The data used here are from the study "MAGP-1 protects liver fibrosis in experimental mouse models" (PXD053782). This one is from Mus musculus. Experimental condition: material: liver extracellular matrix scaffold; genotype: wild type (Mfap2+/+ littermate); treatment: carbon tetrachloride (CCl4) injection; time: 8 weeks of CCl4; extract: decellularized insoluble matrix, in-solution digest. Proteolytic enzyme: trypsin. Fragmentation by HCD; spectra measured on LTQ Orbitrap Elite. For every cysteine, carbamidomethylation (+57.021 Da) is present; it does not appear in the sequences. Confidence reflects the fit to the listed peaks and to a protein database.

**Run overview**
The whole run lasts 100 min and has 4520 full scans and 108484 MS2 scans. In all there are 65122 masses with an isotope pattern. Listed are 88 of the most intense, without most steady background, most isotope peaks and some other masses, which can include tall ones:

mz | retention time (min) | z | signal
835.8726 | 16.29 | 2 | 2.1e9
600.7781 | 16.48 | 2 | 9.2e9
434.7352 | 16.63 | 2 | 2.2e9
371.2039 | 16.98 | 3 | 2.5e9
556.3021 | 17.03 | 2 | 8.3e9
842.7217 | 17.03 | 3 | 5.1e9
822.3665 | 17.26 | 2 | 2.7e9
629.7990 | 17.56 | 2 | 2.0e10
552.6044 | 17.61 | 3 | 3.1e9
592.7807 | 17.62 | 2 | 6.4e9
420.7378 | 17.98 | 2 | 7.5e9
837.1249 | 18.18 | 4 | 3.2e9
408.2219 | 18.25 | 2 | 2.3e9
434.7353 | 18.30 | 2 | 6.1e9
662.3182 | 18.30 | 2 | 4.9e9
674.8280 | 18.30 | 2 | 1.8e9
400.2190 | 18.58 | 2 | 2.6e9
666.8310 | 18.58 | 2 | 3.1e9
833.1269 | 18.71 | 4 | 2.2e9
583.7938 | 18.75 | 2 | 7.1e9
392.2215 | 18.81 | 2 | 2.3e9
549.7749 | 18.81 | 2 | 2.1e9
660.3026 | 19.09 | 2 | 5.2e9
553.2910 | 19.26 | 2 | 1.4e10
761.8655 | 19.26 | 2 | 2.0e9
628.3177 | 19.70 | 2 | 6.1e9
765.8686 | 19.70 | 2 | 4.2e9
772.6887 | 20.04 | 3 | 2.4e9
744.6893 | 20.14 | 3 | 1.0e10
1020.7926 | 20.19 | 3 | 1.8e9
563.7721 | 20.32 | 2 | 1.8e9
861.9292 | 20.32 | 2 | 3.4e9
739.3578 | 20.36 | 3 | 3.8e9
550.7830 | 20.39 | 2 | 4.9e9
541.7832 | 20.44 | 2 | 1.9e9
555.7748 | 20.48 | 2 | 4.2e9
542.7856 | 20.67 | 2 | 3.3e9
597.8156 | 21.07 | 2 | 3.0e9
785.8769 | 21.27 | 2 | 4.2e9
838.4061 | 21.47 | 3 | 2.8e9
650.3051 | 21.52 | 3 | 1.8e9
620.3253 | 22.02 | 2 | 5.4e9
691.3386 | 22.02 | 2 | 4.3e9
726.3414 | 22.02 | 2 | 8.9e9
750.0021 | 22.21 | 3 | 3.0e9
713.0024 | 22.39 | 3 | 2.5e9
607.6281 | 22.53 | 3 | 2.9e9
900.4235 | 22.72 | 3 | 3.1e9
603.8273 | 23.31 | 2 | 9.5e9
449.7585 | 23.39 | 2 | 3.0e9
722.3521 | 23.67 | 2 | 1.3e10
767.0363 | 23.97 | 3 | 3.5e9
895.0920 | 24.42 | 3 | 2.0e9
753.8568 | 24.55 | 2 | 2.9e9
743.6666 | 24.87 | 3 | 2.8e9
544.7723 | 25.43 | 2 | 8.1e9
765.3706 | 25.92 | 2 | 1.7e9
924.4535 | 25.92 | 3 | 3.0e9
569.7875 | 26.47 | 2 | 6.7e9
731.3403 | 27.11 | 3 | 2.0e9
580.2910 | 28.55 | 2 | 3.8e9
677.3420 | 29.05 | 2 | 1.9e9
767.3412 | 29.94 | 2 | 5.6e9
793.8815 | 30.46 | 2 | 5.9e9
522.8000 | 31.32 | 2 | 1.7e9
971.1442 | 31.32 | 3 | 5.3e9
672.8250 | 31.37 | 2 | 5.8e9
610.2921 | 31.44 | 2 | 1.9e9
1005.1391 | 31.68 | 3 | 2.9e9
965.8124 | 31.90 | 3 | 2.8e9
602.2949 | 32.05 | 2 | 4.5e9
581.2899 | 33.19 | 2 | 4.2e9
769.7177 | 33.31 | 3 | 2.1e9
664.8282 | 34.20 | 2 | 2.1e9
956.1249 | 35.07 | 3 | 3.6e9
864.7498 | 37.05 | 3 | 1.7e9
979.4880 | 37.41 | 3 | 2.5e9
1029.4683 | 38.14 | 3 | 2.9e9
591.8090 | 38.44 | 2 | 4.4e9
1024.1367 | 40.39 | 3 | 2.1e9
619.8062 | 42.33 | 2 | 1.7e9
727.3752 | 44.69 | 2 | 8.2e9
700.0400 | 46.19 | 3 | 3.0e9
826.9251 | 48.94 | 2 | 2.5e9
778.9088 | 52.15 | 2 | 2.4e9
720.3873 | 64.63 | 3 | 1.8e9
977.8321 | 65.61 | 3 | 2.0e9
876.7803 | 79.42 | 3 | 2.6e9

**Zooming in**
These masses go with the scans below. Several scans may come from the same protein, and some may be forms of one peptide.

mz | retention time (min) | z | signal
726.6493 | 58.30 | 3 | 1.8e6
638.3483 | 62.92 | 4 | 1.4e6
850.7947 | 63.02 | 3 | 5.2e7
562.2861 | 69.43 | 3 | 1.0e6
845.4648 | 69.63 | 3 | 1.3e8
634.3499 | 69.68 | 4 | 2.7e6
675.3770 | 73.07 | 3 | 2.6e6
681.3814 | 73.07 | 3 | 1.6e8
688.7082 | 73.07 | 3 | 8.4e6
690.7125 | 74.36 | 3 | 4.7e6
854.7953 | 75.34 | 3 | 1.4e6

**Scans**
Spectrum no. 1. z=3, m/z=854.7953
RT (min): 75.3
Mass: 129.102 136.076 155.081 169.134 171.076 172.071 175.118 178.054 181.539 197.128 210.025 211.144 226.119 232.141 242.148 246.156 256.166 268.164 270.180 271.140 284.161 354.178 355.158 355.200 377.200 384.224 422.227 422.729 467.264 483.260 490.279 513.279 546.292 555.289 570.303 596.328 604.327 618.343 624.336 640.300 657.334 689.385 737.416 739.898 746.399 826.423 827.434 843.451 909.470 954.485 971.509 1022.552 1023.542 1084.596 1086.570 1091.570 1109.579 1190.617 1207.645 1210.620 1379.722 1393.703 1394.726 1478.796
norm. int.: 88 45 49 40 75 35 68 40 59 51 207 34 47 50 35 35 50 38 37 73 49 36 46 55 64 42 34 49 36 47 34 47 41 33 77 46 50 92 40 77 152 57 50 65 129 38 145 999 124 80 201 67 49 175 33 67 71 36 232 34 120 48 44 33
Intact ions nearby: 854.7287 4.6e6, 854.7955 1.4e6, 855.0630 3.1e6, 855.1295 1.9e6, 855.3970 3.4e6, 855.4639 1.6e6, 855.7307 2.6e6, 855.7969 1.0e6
Assignment: [+27.9949]-LKPEQLGDISVGNVLQPGAGAIMAR
Conf.: fairly confident
Other contenders: n/a
Source protein: 3-ketoacyl-CoA thiolase B, peroxisomal (Acaa1b, Q8VCH0)
Ion assignments:
843.451 y9
971.509 y10
1084.596 y11
746.399 y8
909.470 b8
1379.722 b13
618.343 y6
954.485 y10-NH3
271.140 internal-VGN
1109.579 b10
175.118 y1
1022.552 b9
1091.570 b10-H2O
739.898 b14(2+)
377.200 y3
689.385 y7
355.200 internal-KPE
737.416 b6
155.081 internal-PG
483.260 internal-KPEQ
226.119 internal-QP
596.328 b11-NH3(2+)
384.224 internal-GNVL
546.292 b10-H2O(2+)
624.336 b5
826.423 y9-NH3
270.180 b2
467.264 internal-PGAGAI
354.178 internal-QPGA
242.148 internal-QL
172.071 internal-GN
246.156 y2
422.227 y9(2+)
490.279 y4
555.289 b10(2+)
1478.796 b14

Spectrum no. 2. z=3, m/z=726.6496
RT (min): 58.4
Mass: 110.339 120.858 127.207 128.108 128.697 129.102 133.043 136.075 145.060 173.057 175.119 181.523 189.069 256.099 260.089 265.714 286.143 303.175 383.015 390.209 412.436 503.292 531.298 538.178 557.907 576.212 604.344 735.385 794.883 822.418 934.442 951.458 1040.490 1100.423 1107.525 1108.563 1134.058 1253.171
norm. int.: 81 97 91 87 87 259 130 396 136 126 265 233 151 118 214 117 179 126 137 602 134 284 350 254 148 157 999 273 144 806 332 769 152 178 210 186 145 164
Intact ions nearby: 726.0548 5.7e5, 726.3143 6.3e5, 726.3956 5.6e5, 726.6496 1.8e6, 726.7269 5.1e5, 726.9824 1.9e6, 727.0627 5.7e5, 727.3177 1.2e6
Assignment: N[+0.9840]GSYDIGMACGVESMTLSQR via the M+1 peak
Conf.: fairly confident
Other contenders: n/a
Source protein: 3-ketoacyl-CoA thiolase B, peroxisomal (Acaa1b, Q8VCH0)
Ion assignments:
604.344 y5
822.418 y7
951.458 y8
390.209 y3
136.075 imm. Y
934.442 y8-NH3
503.292 y4
735.385 y6
175.119 y1
538.178 b5
260.089 b3
1107.525 y10
189.069 internal-GM
145.060 a2
133.043 imm. C(cam)
173.057 b2
303.175 y2

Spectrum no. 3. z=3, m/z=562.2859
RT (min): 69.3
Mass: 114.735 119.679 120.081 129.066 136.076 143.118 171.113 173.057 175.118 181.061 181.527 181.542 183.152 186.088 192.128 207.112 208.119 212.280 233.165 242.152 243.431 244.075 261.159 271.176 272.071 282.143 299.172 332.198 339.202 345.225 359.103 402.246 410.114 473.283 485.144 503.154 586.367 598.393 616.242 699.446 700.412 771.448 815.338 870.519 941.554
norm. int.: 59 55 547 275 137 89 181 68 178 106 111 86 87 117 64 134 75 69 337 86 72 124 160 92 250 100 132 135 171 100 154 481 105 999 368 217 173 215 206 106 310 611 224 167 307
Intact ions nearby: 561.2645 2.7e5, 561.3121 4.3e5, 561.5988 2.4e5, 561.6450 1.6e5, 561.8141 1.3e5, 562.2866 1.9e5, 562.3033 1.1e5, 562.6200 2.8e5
Assignment: [-17.0265]-QCSSGLQAVANIAGGIR
Conf.: confident
Other contenders: n/a
Source protein: 3-ketoacyl-CoA thiolase B, peroxisomal (Acaa1b, Q8VCH0) (or a close relative)
Ion assignments:
473.283 y5
771.448 y8
402.246 y4
485.144 b5-H2O
700.412 y7
941.554 y10
129.066 internal-AG
272.071 b2
815.338 b8
503.154 b5
616.242 b6
171.113 internal-GL
175.118 y1
586.367 y6
870.519 y9
359.103 b3
299.172 internal-GLQ
244.075 a2
186.088 internal-AN
345.225 y3
271.176 y2-NH3
143.118 internal-GL-CO
242.152 internal-LQ

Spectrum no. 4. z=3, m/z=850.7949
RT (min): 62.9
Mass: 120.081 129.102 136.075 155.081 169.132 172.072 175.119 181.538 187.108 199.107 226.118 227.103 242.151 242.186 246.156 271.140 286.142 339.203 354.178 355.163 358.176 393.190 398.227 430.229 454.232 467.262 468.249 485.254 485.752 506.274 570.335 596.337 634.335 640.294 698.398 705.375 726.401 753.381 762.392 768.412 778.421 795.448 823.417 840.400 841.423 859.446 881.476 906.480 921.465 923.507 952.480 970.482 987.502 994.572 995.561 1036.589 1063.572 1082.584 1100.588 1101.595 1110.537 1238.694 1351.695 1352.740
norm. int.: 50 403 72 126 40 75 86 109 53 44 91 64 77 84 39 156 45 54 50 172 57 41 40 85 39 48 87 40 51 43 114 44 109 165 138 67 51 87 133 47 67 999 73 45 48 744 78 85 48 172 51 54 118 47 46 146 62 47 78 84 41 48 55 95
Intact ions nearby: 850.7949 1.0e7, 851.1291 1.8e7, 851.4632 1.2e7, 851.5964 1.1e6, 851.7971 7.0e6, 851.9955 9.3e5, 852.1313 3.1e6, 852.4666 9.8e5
Assignment: LKPEQLGDISVGNVLQPGAGAIM[+15.9949]AR
Conf.: confident
Other contenders: n/a
Source protein: 3-ketoacyl-CoA thiolase B, peroxisomal (Acaa1b, Q8VCH0)
Ion assignments:
795.448 y9-CH4SO
859.446 y9
355.163 internal-PEQ
923.507 b18(2+)
640.294 internal-PEQLGD
271.140 internal-VGN
1036.589 y11-CH4SO
698.398 y8-CH4SO
762.392 y8
987.502 y10
570.335 y6-CH4SO
634.335 y6
226.118 internal-PGA
468.249 internal-PEQL
175.119 y1
430.229 y9(2+)
242.186 b2
1101.595 y11+i
881.476 b8
1100.588 y11
242.151 internal-GAI
705.375 y7
1063.572 b10-H2O
339.203 internal-LQP
970.482 y10-NH3
354.178 internal-QPGA
467.262 internal-PGAGAI
596.337 b5
506.274 y4
393.190 y3
398.227 y9-CH4SO(2+)
246.156 y2

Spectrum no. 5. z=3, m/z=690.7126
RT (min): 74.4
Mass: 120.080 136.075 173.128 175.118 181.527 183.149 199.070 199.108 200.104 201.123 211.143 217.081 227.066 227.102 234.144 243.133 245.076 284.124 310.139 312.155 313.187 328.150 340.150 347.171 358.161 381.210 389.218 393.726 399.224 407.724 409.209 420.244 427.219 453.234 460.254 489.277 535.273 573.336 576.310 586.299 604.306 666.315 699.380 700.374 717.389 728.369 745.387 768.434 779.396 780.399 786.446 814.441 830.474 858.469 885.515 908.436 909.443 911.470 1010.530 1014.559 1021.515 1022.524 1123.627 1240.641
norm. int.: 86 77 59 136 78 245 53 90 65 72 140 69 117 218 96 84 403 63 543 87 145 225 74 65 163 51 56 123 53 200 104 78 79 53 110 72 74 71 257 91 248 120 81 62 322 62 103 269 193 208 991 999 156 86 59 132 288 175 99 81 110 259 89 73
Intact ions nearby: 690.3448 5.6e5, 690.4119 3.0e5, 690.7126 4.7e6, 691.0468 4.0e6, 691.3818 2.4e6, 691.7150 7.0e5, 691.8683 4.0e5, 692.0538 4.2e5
Assignment: IAQFLSGIPET[+27.9949]VPLSTVNR
Conf.: fairly confident
Other contenders: n/a
Source protein: 3-ketoacyl-CoA thiolase B, peroxisomal (Acaa1b, Q8VCH0) (or a close relative)
Ion assignments:
786.446 y7
717.389 b7
768.434 y7-H2O
576.310 y5
358.161 internal-ET[+27.9949]V
830.474 b8
313.187 b3
175.118 y1
393.726 y7(2+)
460.254 b4
120.080 imm. F
699.380 b7-H2O
1014.559 y9
340.150 internal-ET[+27.9949]V-H2O
1240.641 y11
489.277 y4
573.336 b5
347.171 internal-AQF
700.374 b7-NH3
885.515 y8
389.218 internal-QFL
399.224 internal-PLST

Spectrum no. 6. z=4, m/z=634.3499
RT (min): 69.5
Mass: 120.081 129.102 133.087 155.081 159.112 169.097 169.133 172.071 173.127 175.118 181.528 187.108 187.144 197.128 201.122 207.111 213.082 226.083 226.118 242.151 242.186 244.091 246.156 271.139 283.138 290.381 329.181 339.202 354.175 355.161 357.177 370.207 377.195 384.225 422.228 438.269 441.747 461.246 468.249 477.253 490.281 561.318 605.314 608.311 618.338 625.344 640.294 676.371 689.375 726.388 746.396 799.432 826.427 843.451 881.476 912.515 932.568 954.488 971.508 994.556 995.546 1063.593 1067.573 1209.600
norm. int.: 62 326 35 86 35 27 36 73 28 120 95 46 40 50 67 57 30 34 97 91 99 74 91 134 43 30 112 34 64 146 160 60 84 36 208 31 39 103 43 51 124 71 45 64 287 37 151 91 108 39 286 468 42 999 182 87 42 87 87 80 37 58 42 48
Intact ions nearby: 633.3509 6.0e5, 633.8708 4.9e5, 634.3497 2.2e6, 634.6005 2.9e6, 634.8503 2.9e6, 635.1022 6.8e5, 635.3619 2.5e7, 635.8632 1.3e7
Relative to scan 4, this peptide measures about 15.99 Da lighter. Shared peaks include scan 4's b2, b8, y1 and y2. Shifted by that mass: scan 4's y3 to 377.195, y4 to 490.281, y6 to 618.338, y7 to 689.375, y8 to 746.396.
Assignment: LKPEQLGDISVGNVLQPGAGAIMAR
Conf.: confident
Other contenders: n/a
Source protein: 3-ketoacyl-CoA thiolase B, peroxisomal (Acaa1b, Q8VCH0)
Ion assignments:
843.451 y9
618.338 y6
746.396 y8
422.228 y9(2+)
881.476 b8
640.294 internal-PEQLGD
355.161 internal-PEQ
271.139 internal-VGN
490.281 y4
175.118 y1
689.375 y7
242.186 b2
226.118 internal-QP
242.151 internal-QL
246.156 y2
676.371 b13(2+)
954.488 y10-NH3
971.508 y10
155.081 internal-PG
377.195 y3
994.556 b9
172.071 internal-GN
561.318 y5
201.122 internal-IS
354.175 internal-QPGA
370.207 internal-VGNV
187.108 internal-SV
283.138 internal-QPG
826.427 y9-NH3
1067.573 y11-NH3
384.225 internal-GNVL
159.112 internal-SV-CO
339.202 internal-LQP
438.269 internal-VLQP
173.127 internal-IS-CO
169.097 internal-SV-H2O

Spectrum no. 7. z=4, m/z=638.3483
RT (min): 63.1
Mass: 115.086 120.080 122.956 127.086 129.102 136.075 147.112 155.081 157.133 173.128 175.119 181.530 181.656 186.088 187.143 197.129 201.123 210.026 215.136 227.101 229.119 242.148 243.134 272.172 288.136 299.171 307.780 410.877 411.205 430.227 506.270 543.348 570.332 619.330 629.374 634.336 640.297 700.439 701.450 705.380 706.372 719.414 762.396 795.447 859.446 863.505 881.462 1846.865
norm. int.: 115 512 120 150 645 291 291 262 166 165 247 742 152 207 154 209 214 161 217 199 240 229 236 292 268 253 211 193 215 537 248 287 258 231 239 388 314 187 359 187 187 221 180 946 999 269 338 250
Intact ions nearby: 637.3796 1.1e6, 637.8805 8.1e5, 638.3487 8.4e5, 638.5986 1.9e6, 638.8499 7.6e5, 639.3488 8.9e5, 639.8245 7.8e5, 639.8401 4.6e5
The same neutral mass as scan 4, at another charge and at about the same time. The peaks in common include scan 4's b8, y1, y4, y6, y7, y8, y9 and y9(2+).
Assignment: LKPEQLGDISVGNVLQPGAGAIM[+15.9949]AR
Conf.: fairly confident
Other contenders: n/a
Source protein: 3-ketoacyl-CoA thiolase B, peroxisomal (Acaa1b, Q8VCH0)
Ion assignments:
859.446 y9
795.447 y9-CH4SO
430.227 y9(2+)
634.336 y6
881.462 b8
640.297 internal-PEQLGD
299.171 internal-QLG
506.270 y4
175.119 y1
242.148 internal-GAI
186.088 internal-GAG
705.380 y7
762.396 y8

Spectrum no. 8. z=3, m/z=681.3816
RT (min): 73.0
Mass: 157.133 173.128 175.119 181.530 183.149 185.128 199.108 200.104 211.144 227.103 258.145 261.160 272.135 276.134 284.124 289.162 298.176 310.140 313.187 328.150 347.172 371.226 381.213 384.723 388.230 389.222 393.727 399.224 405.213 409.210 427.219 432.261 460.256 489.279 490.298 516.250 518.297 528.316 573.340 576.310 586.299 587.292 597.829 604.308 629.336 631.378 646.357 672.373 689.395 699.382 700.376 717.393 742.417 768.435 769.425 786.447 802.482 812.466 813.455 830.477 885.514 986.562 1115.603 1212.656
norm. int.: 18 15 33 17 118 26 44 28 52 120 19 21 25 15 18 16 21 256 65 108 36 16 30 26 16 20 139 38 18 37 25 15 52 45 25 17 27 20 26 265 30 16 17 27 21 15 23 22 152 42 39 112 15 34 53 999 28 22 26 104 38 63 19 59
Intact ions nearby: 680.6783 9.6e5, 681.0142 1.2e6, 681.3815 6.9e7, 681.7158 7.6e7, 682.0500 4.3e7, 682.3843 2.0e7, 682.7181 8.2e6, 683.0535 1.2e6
Relative to scan 5, the neutral mass is about 27.99 Da lighter. Shared peaks include that scan's b7, b8, y1, y4, y5, y7, y7(2+) and y8. Shifted by that mass: scan 5's y9 to 986.562, y11 to 1212.656.
Assignment: IAQFLSGIPETVPLSTVNR
Conf.: confident
Other contenders: n/a
Source protein: 3-ketoacyl-CoA thiolase B, peroxisomal (Acaa1b, Q8VCH0) (or a close relative)
Ion assignments:
786.447 y7
576.310 y5
310.140 internal-PET-H2O
689.395 y6
393.727 y7(2+)
227.103 internal-PE
183.149 internal-IP-CO
717.393 b7
328.150 internal-PET
830.477 b8
313.187 b3
986.562 y9
1212.656 y11
769.425 y7-NH3
460.256 b4
211.144 internal-IP
489.279 y4
199.108 internal-PE-CO
699.382 b7-H2O
885.514 y8
399.224 internal-PLST
347.172 internal-AQF
768.435 y7-H2O
175.119 y1
802.482 a8
200.104 internal-AQ
813.455 b8-NH3
384.723 y7-H2O(2+)
185.128 b2
573.340 b5
427.219 internal-PETV
272.135 y2-NH3
672.373 y6-NH3
812.466 b8-H2O
298.176 internal-TVP
261.160 internal-FL
389.222 internal-QFL
258.145 internal-LSG
1115.603 y10
405.213 internal-FLSG
157.133 a2
597.829 y11-H2O(2+)
371.226 internal-LSGI
388.230 y3
289.162 y2
432.261 a4
276.134 internal-QF

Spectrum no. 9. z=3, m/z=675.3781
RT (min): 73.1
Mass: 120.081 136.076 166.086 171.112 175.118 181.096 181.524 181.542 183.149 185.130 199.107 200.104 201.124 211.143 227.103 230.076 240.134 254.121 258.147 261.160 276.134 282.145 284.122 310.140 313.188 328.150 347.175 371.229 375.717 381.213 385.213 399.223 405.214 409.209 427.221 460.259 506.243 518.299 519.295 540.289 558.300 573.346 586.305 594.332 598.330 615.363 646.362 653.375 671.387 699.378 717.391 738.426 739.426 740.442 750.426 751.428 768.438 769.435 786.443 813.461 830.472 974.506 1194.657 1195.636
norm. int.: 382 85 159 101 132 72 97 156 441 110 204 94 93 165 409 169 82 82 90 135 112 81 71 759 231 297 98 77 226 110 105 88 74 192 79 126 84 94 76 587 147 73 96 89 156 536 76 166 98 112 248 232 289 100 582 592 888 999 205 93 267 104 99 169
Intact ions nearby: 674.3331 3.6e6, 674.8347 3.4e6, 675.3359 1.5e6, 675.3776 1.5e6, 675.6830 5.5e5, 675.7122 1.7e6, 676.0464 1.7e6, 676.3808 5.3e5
Relative to scan 8, the neutral mass is about 18.01 Da lighter. Shared peaks include scan 8's b2, b3, b4, b5, b7, b8 and y1. Moved by the same mass: scan 8's y5 to 558.300, y6 to 671.387, y7 to 768.438, y11 to 1194.657.
Assignment: IAQFLSGIPETVPLST[-18.0106]VNR
Conf.: tentative
Other contenders: IAQFLSGIPETVPLS[-18.0106]TVNR, doubtful
The doubt is over which residue is modified.
Source protein: 3-ketoacyl-CoA thiolase B, peroxisomal (Acaa1b, Q8VCH0) (or a close relative)
Ion assignments for the leading candidate:
768.438 y7
310.140 internal-PET-H2O
540.289 y5-H2O
750.426 y7-H2O
120.081 imm. F
328.150 internal-PET
830.472 b8
717.391 b7
313.188 b3
375.717 y7-H2O(2+)
653.375 y6-H2O
558.300 y5
175.118 y1
460.259 b4
699.378 b7-H2O
185.130 b2
381.213 internal-PLST[-18.0106]
1194.657 y11
671.387 y6
347.175 internal-AQF
813.461 b8-NH3
258.147 internal-LSG
240.134 internal-LSG-H2O
427.221 internal-PETV
371.229 internal-LSGI
405.214 internal-FLSG
573.346 b5

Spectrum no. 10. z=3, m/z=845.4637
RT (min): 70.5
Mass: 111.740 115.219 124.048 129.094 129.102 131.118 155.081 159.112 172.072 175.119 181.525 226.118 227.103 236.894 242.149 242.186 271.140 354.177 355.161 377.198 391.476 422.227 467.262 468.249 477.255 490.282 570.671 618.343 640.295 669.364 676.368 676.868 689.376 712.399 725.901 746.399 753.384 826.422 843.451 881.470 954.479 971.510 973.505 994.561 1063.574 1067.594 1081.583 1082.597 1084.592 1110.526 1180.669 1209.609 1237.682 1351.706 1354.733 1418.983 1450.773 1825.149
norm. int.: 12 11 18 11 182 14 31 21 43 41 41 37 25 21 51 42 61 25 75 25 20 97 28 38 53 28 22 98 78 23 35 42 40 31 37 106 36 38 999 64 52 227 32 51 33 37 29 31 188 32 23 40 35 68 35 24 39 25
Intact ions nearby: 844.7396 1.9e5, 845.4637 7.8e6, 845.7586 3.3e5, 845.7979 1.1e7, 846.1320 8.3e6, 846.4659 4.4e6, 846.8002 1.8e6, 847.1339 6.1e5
The same neutral mass as scan 6, in a different charge state. Recurring here: that scan's y3, y4, y6, y7, y8, y9, y9(2+) and y10.
Assignment: LKPEQLGDISVGNVLQPGAGAIMAR
Conf.: confident
Other contenders: n/a
Source protein: 3-ketoacyl-CoA thiolase B, peroxisomal (Acaa1b, Q8VCH0)
Ion assignments:
843.451 y9
971.510 y10
1084.592 y11
746.399 y8
618.343 y6
422.227 y9(2+)
640.295 internal-PEQLGD
355.161 internal-PEQ
1351.706 b13
881.470 b8
271.140 internal-VGN
954.479 y10-NH3
994.561 b9
242.149 internal-QL
172.072 internal-GN
242.186 b2
676.868 b13(2+)+i
175.119 y1
689.376 y7
1450.773 b14
468.249 internal-PEQL
826.422 y9-NH3
226.118 internal-QP
725.901 b14(2+)
1354.733 y14
1237.682 b12
676.368 b13(2+)
1063.574 b10-H2O
155.081 internal-PG
1081.583 b10
467.262 internal-PGAGAI
490.282 y4
227.103 internal-PE
377.198 y3
354.177 internal-QPGA
669.364 y14-NH3(2+)
1180.669 b11

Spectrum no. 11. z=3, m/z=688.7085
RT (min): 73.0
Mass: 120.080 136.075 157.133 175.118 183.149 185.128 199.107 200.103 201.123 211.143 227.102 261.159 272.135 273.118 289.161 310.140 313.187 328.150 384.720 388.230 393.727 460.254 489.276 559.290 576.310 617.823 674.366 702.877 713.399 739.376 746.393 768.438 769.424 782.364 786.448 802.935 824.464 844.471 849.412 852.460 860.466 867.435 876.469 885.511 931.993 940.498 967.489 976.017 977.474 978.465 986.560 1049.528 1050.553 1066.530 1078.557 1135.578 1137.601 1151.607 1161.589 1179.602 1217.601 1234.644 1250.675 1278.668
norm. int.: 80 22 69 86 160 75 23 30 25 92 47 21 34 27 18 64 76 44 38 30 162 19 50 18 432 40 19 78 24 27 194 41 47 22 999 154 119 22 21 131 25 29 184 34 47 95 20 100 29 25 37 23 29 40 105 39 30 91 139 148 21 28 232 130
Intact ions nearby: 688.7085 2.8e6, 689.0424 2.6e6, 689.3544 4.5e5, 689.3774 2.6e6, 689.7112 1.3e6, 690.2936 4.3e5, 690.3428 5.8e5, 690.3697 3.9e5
Against scan 8, this peptide measures about 21.98 Da heavier. Shared peaks include scan 8's y2, y3, y4, y5, y7, y7(2+), y8 and y9. Moved by the same mass: scan 8's y11 to 1234.644.
Assignment: IAQFLSGIPETVPLSTVNR, carrying a sodium ion in place of a proton (+21.982 Da) at an undetermined site
Conf.: fairly confident
Other contenders: n/a
Source protein: 3-ketoacyl-CoA thiolase B, peroxisomal (Acaa1b, Q8VCH0) (or a close relative)
Ion assignments:
786.448 y7
576.310 y5
1250.675 a12
746.393 y14(2+)
876.469 y16(2+)
393.727 y7(2+)
183.149 internal-IP-CO
802.935 y15(2+)
1179.602 b11
1161.589 b11-H2O
1278.668 b12
1078.557 b10
976.017 y18(2+)
940.498 y17(2+)
211.143 internal-IP
1151.607 a11
175.118 y1
120.080 imm. F
702.877 y13(2+)
313.187 b3
185.128 b2
157.133 a2
489.276 y4
769.424 y7-NH3
931.993 y17-NH3(2+)
768.438 y7-H2O
617.823 y11(2+)
384.720 y7-H2O(2+)
986.560 y9
885.511 y8
272.135 y2-NH3
388.230 y3
200.103 internal-AQ
1050.553 a10
1234.644 y11
201.123 internal-LS
261.159 internal-FL
460.254 b4
674.366 y12(2+)
289.161 y2

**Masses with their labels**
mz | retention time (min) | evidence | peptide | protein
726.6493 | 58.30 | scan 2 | N[+0.9840]GSYDIGMACGVESMTLSQR via the M+1 peak | Acaa1b
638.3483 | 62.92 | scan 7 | LKPEQLGDISVGNVLQPGAGAIM[+15.9949]AR | Acaa1b
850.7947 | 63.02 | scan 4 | LKPEQLGDISVGNVLQPGAGAIM[+15.9949]AR | Acaa1b
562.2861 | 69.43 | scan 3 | [-17.0265]-QCSSGLQAVANIAGGIR | Acaa1b (or a close relative)
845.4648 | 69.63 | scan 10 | LKPEQLGDISVGNVLQPGAGAIMAR | Acaa1b
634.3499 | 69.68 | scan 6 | LKPEQLGDISVGNVLQPGAGAIMAR | Acaa1b
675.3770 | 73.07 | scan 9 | IAQFLSGIPETVPLST[-18.0106]VNR (site uncertain) | Acaa1b (or a close relative)
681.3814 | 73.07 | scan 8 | IAQFLSGIPETVPLSTVNR | Acaa1b (or a close relative)
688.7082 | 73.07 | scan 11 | IAQFLSGIPETVPLSTVNR plus a sodium ion in place of a proton (+21.982 Da), site not determined | Acaa1b (or a close relative)
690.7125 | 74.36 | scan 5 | IAQFLSGIPET[+27.9949]VPLSTVNR | Acaa1b (or a close relative)
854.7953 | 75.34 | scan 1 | [+27.9949]-LKPEQLGDISVGNVLQPGAGAIMAR | Acaa1b

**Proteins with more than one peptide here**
- Scans 1, 2, 3, 4, 5, 6, 7, 8, 9, 10 and 11: 4 peptides of 3-ketoacyl-CoA thiolase B, peroxisomal (Acaa1b, Q8VCH0). These scans cover residues 78-158 of its 424 residues. 2 of the peptides could also come from a close relative.